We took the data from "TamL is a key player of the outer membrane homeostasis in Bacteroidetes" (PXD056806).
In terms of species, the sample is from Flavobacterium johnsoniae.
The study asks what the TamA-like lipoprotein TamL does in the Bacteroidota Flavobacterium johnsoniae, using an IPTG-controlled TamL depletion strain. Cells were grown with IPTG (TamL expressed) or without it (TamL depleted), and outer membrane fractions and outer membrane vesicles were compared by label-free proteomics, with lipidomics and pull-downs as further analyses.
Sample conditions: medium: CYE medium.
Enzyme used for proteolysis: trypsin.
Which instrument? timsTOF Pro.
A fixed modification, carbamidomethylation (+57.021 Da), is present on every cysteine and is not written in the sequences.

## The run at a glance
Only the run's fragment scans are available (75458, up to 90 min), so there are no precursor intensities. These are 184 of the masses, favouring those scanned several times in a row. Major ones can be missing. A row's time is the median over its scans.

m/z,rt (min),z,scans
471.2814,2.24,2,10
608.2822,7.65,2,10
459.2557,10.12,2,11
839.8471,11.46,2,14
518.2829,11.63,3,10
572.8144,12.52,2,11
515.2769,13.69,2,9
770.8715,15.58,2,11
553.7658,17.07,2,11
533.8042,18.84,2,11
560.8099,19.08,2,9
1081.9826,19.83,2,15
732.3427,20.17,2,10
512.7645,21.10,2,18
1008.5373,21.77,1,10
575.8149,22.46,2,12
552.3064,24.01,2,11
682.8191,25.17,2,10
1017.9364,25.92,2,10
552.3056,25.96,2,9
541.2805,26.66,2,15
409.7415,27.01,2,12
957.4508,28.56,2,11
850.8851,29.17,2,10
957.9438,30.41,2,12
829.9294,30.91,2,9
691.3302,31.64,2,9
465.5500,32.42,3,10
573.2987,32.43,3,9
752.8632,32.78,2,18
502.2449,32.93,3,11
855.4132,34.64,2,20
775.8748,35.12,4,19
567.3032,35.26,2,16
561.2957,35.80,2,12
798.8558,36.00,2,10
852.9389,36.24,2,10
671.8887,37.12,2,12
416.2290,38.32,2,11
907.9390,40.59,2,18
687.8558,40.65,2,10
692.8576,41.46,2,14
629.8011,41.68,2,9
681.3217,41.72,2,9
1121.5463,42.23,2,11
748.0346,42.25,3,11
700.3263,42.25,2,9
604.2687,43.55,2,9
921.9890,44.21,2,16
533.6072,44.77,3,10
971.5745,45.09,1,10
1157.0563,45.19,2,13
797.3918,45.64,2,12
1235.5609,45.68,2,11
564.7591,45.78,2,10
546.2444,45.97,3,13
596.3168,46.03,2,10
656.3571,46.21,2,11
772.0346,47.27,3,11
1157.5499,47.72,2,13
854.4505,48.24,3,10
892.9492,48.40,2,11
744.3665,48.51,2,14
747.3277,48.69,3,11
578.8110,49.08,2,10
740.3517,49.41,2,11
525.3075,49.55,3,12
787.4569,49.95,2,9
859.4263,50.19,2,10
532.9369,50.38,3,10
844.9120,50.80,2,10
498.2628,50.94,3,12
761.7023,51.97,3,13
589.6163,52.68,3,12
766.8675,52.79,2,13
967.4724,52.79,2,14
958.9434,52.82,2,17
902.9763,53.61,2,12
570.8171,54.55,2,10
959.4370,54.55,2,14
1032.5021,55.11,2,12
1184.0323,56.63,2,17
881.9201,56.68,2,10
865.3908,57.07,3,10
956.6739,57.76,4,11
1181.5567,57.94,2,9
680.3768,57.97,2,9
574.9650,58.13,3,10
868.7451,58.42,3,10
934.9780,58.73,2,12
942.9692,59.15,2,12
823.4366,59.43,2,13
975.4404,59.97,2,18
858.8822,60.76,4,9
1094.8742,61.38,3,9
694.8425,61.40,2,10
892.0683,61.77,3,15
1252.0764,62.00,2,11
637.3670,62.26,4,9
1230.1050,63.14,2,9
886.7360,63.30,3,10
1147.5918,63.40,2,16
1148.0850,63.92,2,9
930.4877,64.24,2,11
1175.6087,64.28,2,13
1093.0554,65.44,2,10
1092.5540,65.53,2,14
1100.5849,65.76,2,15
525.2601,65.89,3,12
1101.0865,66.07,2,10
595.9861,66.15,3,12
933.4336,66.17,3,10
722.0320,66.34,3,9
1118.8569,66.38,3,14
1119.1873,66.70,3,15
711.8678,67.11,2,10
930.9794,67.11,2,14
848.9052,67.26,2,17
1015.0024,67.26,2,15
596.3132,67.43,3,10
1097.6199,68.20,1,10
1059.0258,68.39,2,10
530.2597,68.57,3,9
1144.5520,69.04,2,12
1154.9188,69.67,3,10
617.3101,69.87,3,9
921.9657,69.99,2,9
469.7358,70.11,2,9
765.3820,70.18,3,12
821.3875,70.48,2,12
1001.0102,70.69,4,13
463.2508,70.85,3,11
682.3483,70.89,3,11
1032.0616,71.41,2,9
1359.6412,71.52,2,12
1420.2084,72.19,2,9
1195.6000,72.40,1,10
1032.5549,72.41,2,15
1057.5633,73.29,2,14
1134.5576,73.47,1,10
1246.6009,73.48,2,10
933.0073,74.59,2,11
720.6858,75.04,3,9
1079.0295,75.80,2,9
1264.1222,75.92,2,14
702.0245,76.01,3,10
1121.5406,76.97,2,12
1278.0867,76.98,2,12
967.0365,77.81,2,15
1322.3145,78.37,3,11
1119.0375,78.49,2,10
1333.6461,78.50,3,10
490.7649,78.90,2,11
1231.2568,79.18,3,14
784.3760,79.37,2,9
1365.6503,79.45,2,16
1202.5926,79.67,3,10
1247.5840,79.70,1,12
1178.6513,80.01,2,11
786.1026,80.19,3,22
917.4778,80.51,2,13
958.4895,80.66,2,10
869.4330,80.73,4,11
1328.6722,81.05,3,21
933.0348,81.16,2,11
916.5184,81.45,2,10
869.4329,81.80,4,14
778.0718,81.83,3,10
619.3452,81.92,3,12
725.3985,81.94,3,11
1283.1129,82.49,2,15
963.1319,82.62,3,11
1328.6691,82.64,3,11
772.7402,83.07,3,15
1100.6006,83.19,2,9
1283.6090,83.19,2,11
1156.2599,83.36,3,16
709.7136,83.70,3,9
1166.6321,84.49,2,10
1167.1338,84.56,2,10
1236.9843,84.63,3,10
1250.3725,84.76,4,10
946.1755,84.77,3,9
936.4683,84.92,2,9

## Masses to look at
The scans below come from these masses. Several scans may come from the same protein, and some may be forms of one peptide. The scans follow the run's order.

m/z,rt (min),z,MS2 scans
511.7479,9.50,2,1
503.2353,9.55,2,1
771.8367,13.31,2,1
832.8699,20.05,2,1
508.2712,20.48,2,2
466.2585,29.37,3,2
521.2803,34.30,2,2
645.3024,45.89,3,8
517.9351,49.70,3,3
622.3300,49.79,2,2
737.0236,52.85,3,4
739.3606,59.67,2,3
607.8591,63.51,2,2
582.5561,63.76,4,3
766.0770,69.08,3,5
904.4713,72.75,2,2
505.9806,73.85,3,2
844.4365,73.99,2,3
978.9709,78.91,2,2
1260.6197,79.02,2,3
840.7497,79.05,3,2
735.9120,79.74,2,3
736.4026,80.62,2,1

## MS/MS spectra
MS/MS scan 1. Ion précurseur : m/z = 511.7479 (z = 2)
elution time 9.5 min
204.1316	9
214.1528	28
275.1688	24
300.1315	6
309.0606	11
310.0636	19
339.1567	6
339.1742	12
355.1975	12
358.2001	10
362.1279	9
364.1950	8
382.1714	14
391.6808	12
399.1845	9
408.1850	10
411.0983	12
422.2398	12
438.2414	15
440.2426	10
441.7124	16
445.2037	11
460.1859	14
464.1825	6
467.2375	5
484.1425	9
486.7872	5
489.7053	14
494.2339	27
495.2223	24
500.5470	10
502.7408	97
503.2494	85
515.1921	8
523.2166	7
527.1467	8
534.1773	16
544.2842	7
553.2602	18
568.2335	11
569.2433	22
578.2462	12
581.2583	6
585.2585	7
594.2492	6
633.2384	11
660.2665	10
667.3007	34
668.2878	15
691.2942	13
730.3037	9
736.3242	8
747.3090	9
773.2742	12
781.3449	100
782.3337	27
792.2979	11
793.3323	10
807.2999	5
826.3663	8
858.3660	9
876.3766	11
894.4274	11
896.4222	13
Assignment: QINNDYAGK
Assignment confidence: 99%
Peak annotations: 204.1316 is y2; 275.1688 is y3; 438.2414 is y4; 553.2602 is y5; 667.3007 is y6; 781.3449 is y7; 894.4274 is y8; 585.2585 is b5; 876.3766 is b8; 382.1714 is y7-H2O++; 568.2335 is b5-NH3; 730.3037 is b6-H2O; 858.3660 is b8-H2O; 214.1528 is a2; 502.7408 is precursor-H2O++

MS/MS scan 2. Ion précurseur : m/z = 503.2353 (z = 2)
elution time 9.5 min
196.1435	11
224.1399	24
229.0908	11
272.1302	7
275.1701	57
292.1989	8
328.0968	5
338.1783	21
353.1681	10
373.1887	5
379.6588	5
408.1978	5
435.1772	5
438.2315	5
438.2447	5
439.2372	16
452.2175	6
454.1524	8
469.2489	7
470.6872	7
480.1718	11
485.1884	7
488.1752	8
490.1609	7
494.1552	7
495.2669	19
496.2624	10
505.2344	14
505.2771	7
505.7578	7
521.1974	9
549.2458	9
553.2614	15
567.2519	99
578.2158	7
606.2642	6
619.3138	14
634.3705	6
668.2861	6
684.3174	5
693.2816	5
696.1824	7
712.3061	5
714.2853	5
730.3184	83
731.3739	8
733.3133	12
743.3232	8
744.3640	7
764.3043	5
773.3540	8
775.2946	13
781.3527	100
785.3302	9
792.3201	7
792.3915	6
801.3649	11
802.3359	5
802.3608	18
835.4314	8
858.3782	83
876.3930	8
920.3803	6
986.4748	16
Against scan 1, this peptide measures about 17.03 Da lighter. Recurring here: scan 1's y3, y4, y5 and y7.
Assignment: (pyro)-QINNDYAGK
Assignment confidence: 98%
Peak annotations: 275.1701 is y3; 438.2315 is y4; 553.2614 is y5; 781.3527 is y7; 802.3359 is b7; 714.2853 is b6-NH3

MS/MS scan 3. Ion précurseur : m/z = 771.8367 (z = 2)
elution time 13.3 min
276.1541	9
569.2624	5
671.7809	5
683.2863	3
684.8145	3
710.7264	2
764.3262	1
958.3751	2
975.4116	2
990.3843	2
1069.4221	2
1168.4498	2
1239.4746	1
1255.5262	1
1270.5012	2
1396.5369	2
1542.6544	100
Assignment: SLSADDRDDYEEK
Assignment confidence: 99%
Peak annotations: 276.1541 is y2; 683.2863 is y5; 1069.4221 is y8; 1255.5262 is y10; 671.7809 is y11++; 975.4116 is b9; 1396.5369 is b12; 958.3751 is b9-NH3; 1542.6544 is precursor

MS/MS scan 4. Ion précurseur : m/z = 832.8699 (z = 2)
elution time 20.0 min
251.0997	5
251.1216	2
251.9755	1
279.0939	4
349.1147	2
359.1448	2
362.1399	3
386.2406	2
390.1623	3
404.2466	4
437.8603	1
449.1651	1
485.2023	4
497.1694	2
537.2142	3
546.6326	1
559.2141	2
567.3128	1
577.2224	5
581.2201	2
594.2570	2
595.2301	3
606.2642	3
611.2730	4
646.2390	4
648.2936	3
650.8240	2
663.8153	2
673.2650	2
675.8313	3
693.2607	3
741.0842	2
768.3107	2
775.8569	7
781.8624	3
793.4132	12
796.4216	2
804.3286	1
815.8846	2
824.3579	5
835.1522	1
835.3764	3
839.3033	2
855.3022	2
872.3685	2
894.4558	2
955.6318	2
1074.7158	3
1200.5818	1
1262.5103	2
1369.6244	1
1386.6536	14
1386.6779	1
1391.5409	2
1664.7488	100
Assignment: DYSTQNYPEYEKK
Assignment confidence: 90%
Peak annotations: 404.2466 is y3; 567.3128 is y4; 793.4132 is y6; 1386.6536 is y11; 279.0939 is b2; 595.2301 is b5; 386.2406 is y3-H2O; 1369.6244 is y11-NH3; 449.1651 is b4-H2O; 577.2224 is b5-H2O; 855.3022 is b7-NH3; 251.0997 is a2; 824.3579 is precursor-NH3++; 390.1623 is int. YPE

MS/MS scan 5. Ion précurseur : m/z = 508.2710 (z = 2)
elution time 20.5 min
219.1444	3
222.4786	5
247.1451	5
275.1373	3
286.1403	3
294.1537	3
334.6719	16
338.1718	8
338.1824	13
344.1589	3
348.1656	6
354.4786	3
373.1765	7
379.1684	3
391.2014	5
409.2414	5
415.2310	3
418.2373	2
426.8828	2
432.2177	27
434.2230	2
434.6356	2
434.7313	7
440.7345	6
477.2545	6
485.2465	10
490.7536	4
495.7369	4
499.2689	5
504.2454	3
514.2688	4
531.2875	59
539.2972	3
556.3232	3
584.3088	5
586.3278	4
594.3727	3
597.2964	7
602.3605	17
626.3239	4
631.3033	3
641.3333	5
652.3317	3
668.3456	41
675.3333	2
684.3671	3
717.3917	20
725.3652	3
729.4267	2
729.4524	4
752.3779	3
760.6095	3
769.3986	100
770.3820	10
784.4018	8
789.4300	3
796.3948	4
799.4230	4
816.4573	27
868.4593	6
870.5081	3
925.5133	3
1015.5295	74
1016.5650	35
Assignment: FVTHVAEGR
Assignment confidence: 99%
Peak annotations: 432.2177 is y4; 531.2875 is y5; 668.3456 is y6; 334.6719 is y6++; 769.3986 is y7; 868.4593 is y8; 434.7313 is y8++; 247.1451 is b2; 485.2465 is b4; 584.3088 is b5; 784.4018 is b7; 344.1589 is y3-NH3; 514.2688 is y5-NH3; 752.3779 is y7-NH3; 556.3232 is a5; 499.2689 is precursor-H2O++; 1015.5295 is precursor; 338.1824 is int. VTH

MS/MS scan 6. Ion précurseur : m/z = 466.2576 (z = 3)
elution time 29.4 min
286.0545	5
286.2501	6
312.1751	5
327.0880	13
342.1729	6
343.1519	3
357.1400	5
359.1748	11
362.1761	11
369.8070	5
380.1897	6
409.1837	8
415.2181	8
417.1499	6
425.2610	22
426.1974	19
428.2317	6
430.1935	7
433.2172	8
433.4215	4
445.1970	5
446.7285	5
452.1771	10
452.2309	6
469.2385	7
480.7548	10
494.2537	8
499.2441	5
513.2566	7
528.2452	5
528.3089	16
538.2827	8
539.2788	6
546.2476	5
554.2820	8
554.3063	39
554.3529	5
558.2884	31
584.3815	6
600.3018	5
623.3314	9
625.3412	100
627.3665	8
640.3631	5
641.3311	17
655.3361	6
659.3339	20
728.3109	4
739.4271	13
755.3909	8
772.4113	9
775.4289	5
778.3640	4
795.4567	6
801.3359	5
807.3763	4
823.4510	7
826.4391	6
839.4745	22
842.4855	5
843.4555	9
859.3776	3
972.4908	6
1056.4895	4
Assignment: SKNDITLAEIHR
Assignment confidence: 99%
Peak annotations: 312.1751 is y2; 425.2610 is y3; 554.3063 is y4; 625.3412 is y5; 839.4745 is y7; 445.1970 is b4; 558.2884 is b5; 659.3339 is b6; 772.4113 is b7; 843.4555 is b8; 972.4908 is b9; 641.3311 is b6-H2O; 755.3909 is b7-NH3; 826.4391 is b8-NH3; 380.1897 is int. EIH; 415.2181 is int. TLAE

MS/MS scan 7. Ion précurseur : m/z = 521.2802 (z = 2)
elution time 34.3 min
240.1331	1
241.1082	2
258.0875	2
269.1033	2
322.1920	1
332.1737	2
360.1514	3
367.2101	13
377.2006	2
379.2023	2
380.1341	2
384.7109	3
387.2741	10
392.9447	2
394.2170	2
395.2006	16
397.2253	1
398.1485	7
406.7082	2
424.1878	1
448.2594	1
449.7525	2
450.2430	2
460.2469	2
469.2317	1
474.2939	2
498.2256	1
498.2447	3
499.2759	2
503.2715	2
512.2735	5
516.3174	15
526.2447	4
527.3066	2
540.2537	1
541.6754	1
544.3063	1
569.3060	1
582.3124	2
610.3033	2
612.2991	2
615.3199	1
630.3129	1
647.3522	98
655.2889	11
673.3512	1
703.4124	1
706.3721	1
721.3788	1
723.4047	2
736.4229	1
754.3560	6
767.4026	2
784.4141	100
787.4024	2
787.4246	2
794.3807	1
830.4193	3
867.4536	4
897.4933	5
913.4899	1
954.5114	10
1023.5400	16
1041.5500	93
Assignment: SGIHMEVIR
Assignment confidence: 99%
Peak annotations: 387.2741 is y3; 516.3174 is y4; 647.3522 is y5; 784.4141 is y6; 897.4933 is y7; 954.5114 is y8; 395.2006 is b4; 526.2447 is b5; 655.2889 is b6; 754.3560 is b7; 867.4536 is b8; 240.1331 is b3-H2O; 377.2006 is b4-H2O; 367.2101 is a4; 512.2735 is precursor-H2O++; 1041.5500 is precursor; 398.1485 is int. HME

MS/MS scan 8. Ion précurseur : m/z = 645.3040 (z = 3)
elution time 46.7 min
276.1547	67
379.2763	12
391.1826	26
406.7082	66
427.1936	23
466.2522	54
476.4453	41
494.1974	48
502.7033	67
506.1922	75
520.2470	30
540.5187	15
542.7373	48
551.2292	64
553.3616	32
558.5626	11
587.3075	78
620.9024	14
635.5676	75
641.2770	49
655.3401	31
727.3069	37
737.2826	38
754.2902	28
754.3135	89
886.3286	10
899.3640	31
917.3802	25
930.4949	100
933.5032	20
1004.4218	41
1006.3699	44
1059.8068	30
Assignment: THENSANYSPFVPVDEK
Assignment confidence: 90%
Peak annotations: 276.1547 is y2; 391.1826 is y3; 587.3075 is y5; 930.4949 is y8; 754.3135 is b7; 917.3802 is b8; 1004.4218 is b9; 502.7033 is b9++; 551.2292 is b10++; 737.2826 is b7-NH3; 899.3640 is b8-H2O; 494.1974 is b9-NH3++

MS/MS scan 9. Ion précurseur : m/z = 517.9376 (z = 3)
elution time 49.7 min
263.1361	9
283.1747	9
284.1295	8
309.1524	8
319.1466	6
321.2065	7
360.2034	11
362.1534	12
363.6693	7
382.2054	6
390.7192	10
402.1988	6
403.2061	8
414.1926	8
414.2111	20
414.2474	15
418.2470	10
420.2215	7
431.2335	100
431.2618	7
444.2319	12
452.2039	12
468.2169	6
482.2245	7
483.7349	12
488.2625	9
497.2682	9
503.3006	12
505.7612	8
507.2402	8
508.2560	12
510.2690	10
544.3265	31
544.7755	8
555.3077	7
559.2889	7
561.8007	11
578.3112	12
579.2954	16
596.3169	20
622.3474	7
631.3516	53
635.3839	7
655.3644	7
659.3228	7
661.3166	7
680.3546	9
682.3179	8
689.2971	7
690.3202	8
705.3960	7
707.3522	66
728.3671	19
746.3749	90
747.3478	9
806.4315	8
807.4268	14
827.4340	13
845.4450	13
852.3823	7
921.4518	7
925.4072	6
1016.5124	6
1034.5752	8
Assignment: KMTFAQVDSIAQGR
Assignment confidence: 99%
Peak annotations: 360.2034 is y3; 431.2335 is y4; 544.3265 is y5; 631.3516 is y6; 746.3749 is y7; 845.4450 is y8; 596.3169 is y11++; 508.2560 is b4; 579.2954 is b5; 707.3522 is b6; 806.4315 is b7; 921.4518 is b8; 414.2111 is y4-NH3; 728.3671 is y7-H2O; 827.4340 is y8-H2O; 690.3202 is b6-NH3

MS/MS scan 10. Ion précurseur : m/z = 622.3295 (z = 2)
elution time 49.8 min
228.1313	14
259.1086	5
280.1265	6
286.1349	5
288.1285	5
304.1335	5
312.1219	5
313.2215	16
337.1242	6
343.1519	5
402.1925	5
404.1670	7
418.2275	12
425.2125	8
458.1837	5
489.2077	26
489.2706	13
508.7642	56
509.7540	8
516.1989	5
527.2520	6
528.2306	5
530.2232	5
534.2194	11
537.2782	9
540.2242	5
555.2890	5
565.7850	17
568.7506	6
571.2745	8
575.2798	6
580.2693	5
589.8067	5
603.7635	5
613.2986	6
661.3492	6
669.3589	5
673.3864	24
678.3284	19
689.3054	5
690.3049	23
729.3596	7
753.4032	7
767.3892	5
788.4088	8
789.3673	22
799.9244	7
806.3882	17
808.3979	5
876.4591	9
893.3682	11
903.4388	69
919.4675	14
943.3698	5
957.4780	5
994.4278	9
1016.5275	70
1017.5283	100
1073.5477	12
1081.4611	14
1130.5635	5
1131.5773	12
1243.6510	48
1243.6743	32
Assignment: IGGLN(deam)DAIAEAAK
Assignment confidence: 99%
Peak annotations: 418.2275 is y4; 489.2706 is y5; 673.3864 is y7; 788.4088 is y8; 903.4388 is y9; 1016.5275 is y10; 508.7642 is y10++; 1073.5477 is y11; 537.2782 is y11++; 1130.5635 is y12; 565.7850 is y12++; 228.1313 is b3; 571.2745 is b6; 1243.6510 is precursor

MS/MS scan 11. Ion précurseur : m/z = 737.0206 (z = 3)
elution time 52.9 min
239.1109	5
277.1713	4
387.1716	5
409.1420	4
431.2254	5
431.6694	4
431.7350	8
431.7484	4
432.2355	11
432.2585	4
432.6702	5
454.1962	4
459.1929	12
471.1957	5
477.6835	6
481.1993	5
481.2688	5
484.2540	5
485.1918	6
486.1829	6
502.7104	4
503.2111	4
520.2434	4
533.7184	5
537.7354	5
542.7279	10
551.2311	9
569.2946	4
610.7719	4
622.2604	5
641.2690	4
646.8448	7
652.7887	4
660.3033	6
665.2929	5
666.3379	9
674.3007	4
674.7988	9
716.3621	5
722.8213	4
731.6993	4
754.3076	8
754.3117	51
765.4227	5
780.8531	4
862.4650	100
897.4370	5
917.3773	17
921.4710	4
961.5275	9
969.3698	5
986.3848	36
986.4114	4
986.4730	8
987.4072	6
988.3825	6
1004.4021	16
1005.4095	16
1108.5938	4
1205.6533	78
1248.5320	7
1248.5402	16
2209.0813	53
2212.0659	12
Against scan 8, the neutral mass is about 275.15 Da heavier. Shared peaks include that scan's b7, b8, b9, b9++ and b10++. Moved by the same mass: scan 8's y3 to 666.3379 (y5 here), y5 to 862.4650 (y7 here), y8 to 1205.6533 (y10 here).
Assignment: THENSANYSPFVPVDEKFK
Assignment confidence: 99%
Peak annotations: 666.3379 is y5; 765.4227 is y6; 862.4650 is y7; 431.7350 is y7++; 961.5275 is y8; 481.2688 is y8++; 1108.5938 is y9; 1205.6533 is y10; 646.8448 is y11++; 921.4710 is y16++; 239.1109 is b2; 754.3117 is b7; 917.3773 is b8; 459.1929 is b8++; 1004.4021 is b9; 502.7104 is b9++; 551.2311 is b10++; 1248.5320 is b11; 674.3007 is b12++; 722.8213 is b13++; 622.2604 is b6-H2O; 986.3848 is b9-H2O; 542.7279 is b10-NH3++; 665.2929 is b12-H2O++; 431.2254 is int. SPFV; 569.2946 is int. PVDEK; 716.3621 is int. PVDEKF; 503.2111 is b9++ iso1; 1005.4095 is b9 iso1

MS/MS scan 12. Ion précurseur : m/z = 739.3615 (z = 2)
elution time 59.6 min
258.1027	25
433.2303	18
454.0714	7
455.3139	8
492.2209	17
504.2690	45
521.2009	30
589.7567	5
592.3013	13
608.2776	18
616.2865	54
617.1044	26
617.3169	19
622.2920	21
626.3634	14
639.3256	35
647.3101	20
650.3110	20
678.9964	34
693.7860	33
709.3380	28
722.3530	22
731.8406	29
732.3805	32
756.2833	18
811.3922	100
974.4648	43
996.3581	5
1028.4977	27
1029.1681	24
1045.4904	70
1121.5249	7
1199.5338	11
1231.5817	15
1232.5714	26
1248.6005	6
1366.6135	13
Assignment: FVWAYANTYSQK
Assignment confidence: 90%
Peak annotations: 811.3922 is y7; 974.4648 is y8; 1045.4904 is y9; 1231.5817 is y10; 616.2865 is y10++; 433.2303 is b3; 504.2690 is b4; 722.3530 is y6-H2O

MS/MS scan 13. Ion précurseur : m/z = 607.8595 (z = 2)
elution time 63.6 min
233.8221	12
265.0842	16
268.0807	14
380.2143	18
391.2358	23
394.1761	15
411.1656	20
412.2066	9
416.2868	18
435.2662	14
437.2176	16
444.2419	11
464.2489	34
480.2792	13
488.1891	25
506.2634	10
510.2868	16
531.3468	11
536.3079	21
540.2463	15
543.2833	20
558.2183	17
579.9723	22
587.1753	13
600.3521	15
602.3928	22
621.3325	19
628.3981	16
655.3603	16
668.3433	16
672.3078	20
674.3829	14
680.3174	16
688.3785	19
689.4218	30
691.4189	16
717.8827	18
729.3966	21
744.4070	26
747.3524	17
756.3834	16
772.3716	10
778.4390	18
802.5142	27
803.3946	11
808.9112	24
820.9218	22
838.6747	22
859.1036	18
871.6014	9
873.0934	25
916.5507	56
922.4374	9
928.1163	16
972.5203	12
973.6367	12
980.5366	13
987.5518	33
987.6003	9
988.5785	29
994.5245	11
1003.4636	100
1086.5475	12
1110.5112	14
Assignment: INANLSSVIGVK
Assignment confidence: 90%
Peak annotations: 416.2868 is y4; 602.3928 is y6; 689.4218 is y7; 802.5142 is y8; 916.5507 is y9; 987.6003 is y10

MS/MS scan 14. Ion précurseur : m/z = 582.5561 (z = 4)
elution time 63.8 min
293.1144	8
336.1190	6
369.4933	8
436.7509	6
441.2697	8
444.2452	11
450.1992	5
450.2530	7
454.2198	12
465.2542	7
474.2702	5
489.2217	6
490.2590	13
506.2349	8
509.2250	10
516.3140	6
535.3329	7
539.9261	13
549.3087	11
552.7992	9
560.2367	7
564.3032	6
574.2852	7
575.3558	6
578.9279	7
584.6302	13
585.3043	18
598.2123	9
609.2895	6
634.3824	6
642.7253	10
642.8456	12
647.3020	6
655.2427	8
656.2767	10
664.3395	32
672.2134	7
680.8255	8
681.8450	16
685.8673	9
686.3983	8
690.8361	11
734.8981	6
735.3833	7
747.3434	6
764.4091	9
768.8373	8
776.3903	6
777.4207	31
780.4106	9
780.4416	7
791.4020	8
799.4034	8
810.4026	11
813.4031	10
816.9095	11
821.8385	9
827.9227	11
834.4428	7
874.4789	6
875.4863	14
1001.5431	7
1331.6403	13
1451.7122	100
Assignment: AQHLVDIVAYEDVYHN(deam)AIKK
Assignment confidence: 75%
Peak annotations: 874.4789 is y7; 690.8361 is y11++; 1451.7122 is y12; 450.2530 is b4; 549.3087 is b5; 664.3395 is b6; 777.4207 is b7; 474.2702 is b9++; 647.3020 is b17+++; 681.8450 is y11-H2O++; 441.2697 is int. LVDI

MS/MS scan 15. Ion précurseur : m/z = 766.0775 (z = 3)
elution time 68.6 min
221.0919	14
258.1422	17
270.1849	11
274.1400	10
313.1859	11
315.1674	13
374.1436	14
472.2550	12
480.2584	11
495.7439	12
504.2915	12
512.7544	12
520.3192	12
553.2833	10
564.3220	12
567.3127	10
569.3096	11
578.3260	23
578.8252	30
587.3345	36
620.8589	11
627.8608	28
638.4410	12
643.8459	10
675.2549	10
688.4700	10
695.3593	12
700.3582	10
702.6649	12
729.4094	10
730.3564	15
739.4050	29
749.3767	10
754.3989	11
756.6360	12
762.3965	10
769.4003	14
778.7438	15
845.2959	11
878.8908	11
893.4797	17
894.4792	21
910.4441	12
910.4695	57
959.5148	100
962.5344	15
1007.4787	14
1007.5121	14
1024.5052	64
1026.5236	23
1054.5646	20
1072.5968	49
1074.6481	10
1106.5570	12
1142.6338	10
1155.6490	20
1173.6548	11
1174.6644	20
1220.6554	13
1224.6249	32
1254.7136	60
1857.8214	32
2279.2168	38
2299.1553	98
Assignment: GITKPVTFDITVNGNTATTAFK
Assignment confidence: 90%
Peak annotations: 567.3127 is y5; 739.4050 is y7; 910.4695 is y9; 1024.5052 is y10; 512.7544 is y10++; 1224.6249 is y12; 959.5148 is b9; 480.2584 is b9++; 1072.5968 is b10; 1173.6548 is b11; 587.3345 is b11++; 1007.4787 is y10-NH3; 1106.5570 is y11-NH3; 553.2833 is y11-H2O++; 1054.5646 is y20-H2O++; 1155.6490 is b11-H2O; 578.3260 is b11-H2O++; 578.8252 is b11-NH3++; 1254.7136 is b12-H2O; 627.8608 is b12-H2O++; 274.1400 is int. TAT; 315.1674 is int. TVN

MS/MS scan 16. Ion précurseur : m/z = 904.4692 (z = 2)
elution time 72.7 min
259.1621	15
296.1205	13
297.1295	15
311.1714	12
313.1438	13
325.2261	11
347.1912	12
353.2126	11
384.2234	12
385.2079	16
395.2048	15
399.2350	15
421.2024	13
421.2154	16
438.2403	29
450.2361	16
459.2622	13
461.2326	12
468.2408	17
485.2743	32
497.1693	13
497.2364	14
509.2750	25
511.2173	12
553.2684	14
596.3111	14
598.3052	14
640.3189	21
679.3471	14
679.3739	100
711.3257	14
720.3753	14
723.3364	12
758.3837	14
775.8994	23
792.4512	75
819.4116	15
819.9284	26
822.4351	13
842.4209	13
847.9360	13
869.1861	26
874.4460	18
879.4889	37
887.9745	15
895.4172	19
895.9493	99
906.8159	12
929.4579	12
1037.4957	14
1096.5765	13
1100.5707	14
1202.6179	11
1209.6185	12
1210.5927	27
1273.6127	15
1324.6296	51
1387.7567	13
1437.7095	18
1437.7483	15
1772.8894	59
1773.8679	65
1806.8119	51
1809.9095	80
Assignment: GISILN(deam)DQSSLGLAQYK
Assignment confidence: 55%
Other contenders: GISILNDQ(deam)SSLGLAQYK, 35%
Peak annotations for the first candidate: 438.2403 is y3; 509.2750 is y4; 679.3739 is y6; 792.4512 is y7; 879.4889 is y8; 1209.6185 is y11; 1324.6296 is y12; 1437.7095 is y13; 775.8994 is y14++; 819.4116 is y15++; 842.4209 is b8; 929.4579 is b9; 421.2024 is y3-NH3; 596.3111 is y11-H2O++; 353.2126 is b4-H2O; 895.9493 is precursor-NH3++

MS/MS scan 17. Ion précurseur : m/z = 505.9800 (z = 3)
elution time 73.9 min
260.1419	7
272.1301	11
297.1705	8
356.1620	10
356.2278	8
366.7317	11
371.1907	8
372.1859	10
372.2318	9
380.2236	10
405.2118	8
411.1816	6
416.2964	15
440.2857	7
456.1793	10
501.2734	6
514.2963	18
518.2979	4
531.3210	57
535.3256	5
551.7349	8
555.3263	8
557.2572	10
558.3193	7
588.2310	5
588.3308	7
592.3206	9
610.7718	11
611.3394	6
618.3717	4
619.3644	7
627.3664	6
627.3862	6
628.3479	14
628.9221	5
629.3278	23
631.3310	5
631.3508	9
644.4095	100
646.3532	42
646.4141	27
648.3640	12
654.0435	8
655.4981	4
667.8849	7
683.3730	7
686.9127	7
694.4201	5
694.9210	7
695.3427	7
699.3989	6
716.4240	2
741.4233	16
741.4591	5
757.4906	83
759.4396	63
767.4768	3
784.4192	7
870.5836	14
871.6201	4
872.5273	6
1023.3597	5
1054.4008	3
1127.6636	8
Assignment: KFLEQILLDLKR
Assignment confidence: 99%
Peak annotations: 416.2964 is y3; 531.3210 is y4; 644.4095 is y5; 757.4906 is y6; 870.5836 is y7; 1127.6636 is y9; 694.4201 is y11++; 518.2979 is b4; 646.3532 is b5; 759.4396 is b6; 380.2236 is b6++; 872.5273 is b7; 514.2963 is y4-NH3; 627.3862 is y5-NH3; 372.2318 is b3-NH3; 501.2734 is b4-NH3; 628.3479 is b5-H2O; 629.3278 is b5-NH3; 741.4233 is b6-H2O; 371.1907 is int. LEQ; 694.9210 is y11++ iso1

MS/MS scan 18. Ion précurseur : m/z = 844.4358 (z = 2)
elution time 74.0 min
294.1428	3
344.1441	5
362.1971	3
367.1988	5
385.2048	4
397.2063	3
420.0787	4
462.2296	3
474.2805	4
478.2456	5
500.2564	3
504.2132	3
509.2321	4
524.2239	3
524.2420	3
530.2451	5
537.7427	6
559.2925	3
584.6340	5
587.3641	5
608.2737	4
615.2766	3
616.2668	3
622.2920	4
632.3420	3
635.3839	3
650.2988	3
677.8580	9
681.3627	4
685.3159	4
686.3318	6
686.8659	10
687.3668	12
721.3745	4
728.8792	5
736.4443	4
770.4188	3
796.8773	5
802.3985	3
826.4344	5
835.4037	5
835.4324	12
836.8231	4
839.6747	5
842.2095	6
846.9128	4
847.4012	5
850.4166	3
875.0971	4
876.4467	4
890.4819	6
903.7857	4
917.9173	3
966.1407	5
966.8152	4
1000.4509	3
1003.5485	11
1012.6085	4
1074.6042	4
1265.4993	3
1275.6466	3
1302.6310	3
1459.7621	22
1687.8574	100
Assignment: IDSPGGSALTSDLIWR
Assignment confidence: 99%
Peak annotations: 474.2805 is y3; 587.3641 is y4; 890.4819 is y7; 1003.5485 is y8; 1074.6042 is y9; 1275.6466 is y12; 686.8659 is y13++; 1459.7621 is y14; 685.3159 is b8; 677.8580 is y13-H2O++; 721.3745 is y14-H2O++; 509.2321 is b6-H2O; 835.4324 is precursor-H2O++; 1687.8574 is precursor; 687.3668 is y13++ iso1

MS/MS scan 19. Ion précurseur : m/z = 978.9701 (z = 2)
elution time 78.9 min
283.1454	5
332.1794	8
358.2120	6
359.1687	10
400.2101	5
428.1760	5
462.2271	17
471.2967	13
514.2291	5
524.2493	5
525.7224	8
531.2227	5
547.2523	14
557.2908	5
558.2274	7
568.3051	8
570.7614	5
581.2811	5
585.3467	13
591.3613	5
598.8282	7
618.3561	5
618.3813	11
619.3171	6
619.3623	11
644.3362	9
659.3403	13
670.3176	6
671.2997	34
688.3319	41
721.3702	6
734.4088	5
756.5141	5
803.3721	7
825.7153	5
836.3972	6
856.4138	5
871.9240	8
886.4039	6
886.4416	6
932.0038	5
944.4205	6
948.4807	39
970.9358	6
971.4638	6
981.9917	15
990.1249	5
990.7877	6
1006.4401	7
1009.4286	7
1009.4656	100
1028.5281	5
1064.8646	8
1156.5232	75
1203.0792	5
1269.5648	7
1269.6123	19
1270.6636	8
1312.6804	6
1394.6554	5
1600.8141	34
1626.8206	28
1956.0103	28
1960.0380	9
Assignment: SENPFLLFPSDFTNNSK
Assignment confidence: 90%
Peak annotations: 462.2271 is y4; 1009.4656 is y9; 1156.5232 is y10; 1269.6123 is y11; 1626.8206 is y14; 428.1760 is b4; 688.3319 is b6; 948.4807 is b8; 1394.6554 is b12; 558.2274 is b5-NH3; 670.3176 is b6-H2O; 671.2997 is b6-NH3; 1028.5281 is b9-NH3; 358.2120 is int. PFL; 359.1687 is int. NPF; 471.2967 is int. PFLL

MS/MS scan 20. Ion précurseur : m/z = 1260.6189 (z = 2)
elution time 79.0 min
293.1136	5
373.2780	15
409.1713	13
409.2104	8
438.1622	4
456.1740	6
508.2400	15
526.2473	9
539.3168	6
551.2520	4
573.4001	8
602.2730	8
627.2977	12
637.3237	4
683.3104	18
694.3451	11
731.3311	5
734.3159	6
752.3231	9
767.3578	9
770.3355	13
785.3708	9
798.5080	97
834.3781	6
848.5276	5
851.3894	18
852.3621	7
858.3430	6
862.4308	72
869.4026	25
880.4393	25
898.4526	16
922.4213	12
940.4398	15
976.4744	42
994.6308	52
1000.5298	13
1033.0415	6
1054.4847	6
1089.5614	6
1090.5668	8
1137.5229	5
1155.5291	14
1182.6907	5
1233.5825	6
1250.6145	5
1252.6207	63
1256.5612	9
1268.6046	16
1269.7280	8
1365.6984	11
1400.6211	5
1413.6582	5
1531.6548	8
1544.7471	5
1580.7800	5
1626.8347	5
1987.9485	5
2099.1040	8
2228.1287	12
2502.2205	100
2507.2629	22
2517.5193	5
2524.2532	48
Assignment: EYYLNSVANTIYLNPAGDLDFK
Assignment confidence: 99%
Peak annotations: 409.2104 is y3; 637.3237 is y5; 694.3451 is y6; 862.4308 is y8; 976.4744 is y9; 1089.5614 is y10; 1252.6207 is y11; 1365.6984 is y12; 1580.7800 is y14; 1033.0415 is y19++; 2228.1287 is y20; 293.1136 is b2; 456.1740 is b3; 683.3104 is b5; 770.3355 is b6; 869.4026 is b7; 940.4398 is b8; 1054.4847 is b9; 1155.5291 is b10; 1268.6046 is b11; 1544.7471 is b13; 438.1622 is b3-H2O; 551.2520 is b4-H2O; 752.3231 is b6-H2O; 851.3894 is b7-H2O; 852.3621 is b7-NH3; 922.4213 is b8-H2O; 1137.5229 is b10-H2O; 1250.6145 is b11-H2O; 1413.6582 is b12-H2O; 1090.5668 is y10 iso1

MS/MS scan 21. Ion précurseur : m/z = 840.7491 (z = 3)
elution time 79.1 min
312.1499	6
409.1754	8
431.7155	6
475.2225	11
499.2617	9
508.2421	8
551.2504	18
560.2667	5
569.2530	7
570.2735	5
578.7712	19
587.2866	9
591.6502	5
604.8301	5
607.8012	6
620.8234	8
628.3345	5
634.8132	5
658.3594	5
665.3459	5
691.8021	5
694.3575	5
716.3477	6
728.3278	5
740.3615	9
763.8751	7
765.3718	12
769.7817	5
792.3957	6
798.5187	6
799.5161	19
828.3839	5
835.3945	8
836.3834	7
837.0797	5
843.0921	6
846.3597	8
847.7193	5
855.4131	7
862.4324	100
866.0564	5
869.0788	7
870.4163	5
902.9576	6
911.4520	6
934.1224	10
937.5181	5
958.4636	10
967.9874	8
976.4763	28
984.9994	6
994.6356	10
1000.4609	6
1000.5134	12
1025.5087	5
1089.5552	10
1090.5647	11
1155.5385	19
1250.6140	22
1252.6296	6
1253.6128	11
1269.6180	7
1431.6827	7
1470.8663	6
The same neutral mass as scan 20, in a different charge state and at about the same time. Recurring here: that scan's b10, y8, y9, y10 and y11.
Assignment: EYYLNSVANTIYLNPAGDLDFK
Assignment confidence: 90%
Peak annotations: 765.3718 is y7; 862.4324 is y8; 431.7155 is y8++; 976.4763 is y9; 1089.5552 is y10; 1252.6296 is y11; 569.2530 is b4; 1155.5385 is b10; 1431.6827 is b12; 958.4636 is y9-H2O; 967.9874 is y18-NH3++; 551.2504 is b4-H2O; 1250.6140 is b11-H2O; 1090.5647 is y10 iso1

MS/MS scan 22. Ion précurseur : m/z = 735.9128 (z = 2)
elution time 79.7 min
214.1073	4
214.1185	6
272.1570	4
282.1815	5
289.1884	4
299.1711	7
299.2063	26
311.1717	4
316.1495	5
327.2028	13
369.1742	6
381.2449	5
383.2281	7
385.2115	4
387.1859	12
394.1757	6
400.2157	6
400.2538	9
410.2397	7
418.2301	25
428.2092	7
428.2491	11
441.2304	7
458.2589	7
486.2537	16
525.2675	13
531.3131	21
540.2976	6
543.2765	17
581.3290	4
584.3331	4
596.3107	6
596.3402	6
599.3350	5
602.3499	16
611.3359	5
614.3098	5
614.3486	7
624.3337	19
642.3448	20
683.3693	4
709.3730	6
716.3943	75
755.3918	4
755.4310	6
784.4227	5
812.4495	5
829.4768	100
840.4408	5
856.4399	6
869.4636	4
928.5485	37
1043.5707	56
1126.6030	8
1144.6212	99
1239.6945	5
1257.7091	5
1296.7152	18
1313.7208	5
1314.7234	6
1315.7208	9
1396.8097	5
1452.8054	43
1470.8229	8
Assignment: GVGLTDVINAIEAAK
Assignment confidence: 99%
Peak annotations: 289.1884 is y3; 418.2301 is y4; 531.3131 is y5; 602.3499 is y6; 716.3943 is y7; 829.4768 is y8; 928.5485 is y9; 1043.5707 is y10; 1144.6212 is y11; 1257.7091 is y12; 1314.7234 is y13; 214.1185 is b3; 327.2028 is b4; 428.2491 is b5; 543.2765 is b6; 642.3448 is b7; 755.4310 is b8; 869.4636 is b9; 272.1570 is y3-NH3; 400.2157 is y4-H2O; 584.3331 is y6-H2O; 812.4495 is y8-NH3; 1126.6030 is y11-H2O; 1239.6945 is y12-H2O; 1296.7152 is y13-H2O; 410.2397 is b5-H2O; 525.2675 is b6-H2O; 624.3337 is b7-H2O; 299.2063 is a4; 400.2538 is a5; 614.3486 is a7; 1470.8229 is precursor; 299.1711 is int. INA; 316.1495 is int. TDV; 387.1859 is int. GLTD; 1315.7208 is y13 iso1

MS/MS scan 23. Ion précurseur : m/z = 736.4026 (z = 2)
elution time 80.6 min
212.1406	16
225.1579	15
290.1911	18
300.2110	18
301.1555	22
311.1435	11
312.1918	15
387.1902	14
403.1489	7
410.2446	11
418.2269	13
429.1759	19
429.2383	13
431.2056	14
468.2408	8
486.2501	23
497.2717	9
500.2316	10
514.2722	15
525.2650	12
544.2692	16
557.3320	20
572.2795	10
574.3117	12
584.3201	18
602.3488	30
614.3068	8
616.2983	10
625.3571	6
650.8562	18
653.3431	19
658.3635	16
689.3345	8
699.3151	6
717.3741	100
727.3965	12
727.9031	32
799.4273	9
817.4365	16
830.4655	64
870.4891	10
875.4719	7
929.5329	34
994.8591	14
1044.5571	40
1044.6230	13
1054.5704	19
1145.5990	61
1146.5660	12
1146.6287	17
Against scan 22, this peptide measures about 0.98 Da heavier. Recurring here: that scan's y4 and y6. Moved by the same mass: that scan's y7 to 717.3741, y8 to 830.4655, y9 to 929.5329, y10 to 1044.5571, y11 to 1145.5990.
Assignment: GVGLTDVIN(deam)AIEAAK
Assignment confidence: 99%
Peak annotations: 418.2269 is y4; 602.3488 is y6; 717.3741 is y7; 830.4655 is y8; 929.5329 is y9; 1044.5571 is y10; 1145.5990 is y11; 658.3635 is y13++; 1054.5704 is b11; 514.2722 is y10-NH3++; 410.2446 is b5-H2O; 525.2650 is b6-H2O; 727.3965 is precursor-H2O++; 727.9031 is precursor-NH3++

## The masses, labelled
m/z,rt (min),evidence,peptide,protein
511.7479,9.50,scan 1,QINNDYAGK,Protease-4 (A0A1M5G010)
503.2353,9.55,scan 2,(pyro)-QINNDYAGK,Protease-4 (A0A1M5G010)
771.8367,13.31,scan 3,SLSADDRDDYEEK,"Mandelate racemase/muconate lactonizing enzyme, C-terminal domain protein (A5FG57)"
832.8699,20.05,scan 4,DYSTQNYPEYEKK,Protease-4 (A0A1M5G010)
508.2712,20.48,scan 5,FVTHVAEGR,Protease-4 (A0A1M5G010)
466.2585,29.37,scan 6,SKNDITLAEIHR,"Transcriptional regulator, BadM/Rrf2 family (A0A1M5UD17)"
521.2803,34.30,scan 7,SGIHMEVIR,Protease-4 (A0A1M5G010)
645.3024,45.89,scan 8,THENSANYSPFVPVDEK,Protease-4 (A0A1M5G010)
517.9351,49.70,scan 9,KMTFAQVDSIAQGR,Protease-4 (A0A1M5G010)
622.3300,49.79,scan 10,IGGLN(deam)DAIAEAAK,Protease-4 (A0A1M5G010)
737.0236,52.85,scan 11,THENSANYSPFVPVDEKFK,Protease-4 (A0A1M5G010)
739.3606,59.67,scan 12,FVWAYANTYSQK,Protease-4 (A0A1M5G010)
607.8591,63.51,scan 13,INANLSSVIGVK,Outer membrane protein beta-barrel domain-containing protein (A0A1M5RBA5)
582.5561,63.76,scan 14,AQHLVDIVAYEDVYHN(deam)AIKK (uncertain),"Protease-4 (A0A1M5G010), if the peptide is right"
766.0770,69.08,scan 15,GITKPVTFDITVNGNTATTAFK,Lipid-binding protein (A0A1J7CCZ9)
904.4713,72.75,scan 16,GISILN(deam)DQSSLGLAQYK (site uncertain),Protease-4 (A0A1M5G010)
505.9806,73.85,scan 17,KFLEQILLDLKR,"Transcriptional regulator, BadM/Rrf2 family (A0A1M5UD17)"
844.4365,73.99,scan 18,IDSPGGSALTSDLIWR,Protease-4 (A0A1M5G010)
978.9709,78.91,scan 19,SENPFLLFPSDFTNNSK,"Mandelate racemase/muconate lactonizing enzyme, C-terminal domain protein (A5FG57)"
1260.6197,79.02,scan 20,EYYLNSVANTIYLNPAGDLDFK,Protease-4 (A0A1M5G010)
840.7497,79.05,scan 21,EYYLNSVANTIYLNPAGDLDFK,Protease-4 (A0A1M5G010)
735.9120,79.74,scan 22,GVGLTDVINAIEAAK,Protease-4 (A0A1M5G010)
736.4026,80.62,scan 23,GVGLTDVIN(deam)AIEAAK,Protease-4 (A0A1M5G010)

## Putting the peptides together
- Scans 1, 2, 4, 5, 7, 8, 9, 10, 11, 12, 16, 18, 20, 21, 22 and 23: 13 peptides of Protease-4 (SAMN05444388_101194, A0A1M5G010). These scans cover residues 52-60, 74-88, 95-111, 126-159, 175-183, 348-363, 432-450, 464-486, 502-514 and 520-532 of its 585 residues. Scan 14 may belong here too.
- Scans 3 and 19: 2 peptides of Mandelate racemase/muconate lactonizing enzyme, C-terminal domain protein (Fjoh_2788, A5FG57). These scans cover residues 49-61 and 99-115 of its 355 residues.
- Scans 6 and 17: 2 peptides of Transcriptional regulator, BadM/Rrf2 family (SAMN05444388_113105, A0A1M5UD17). These scans cover residues 39-50 and 69-80 of its 137 residues.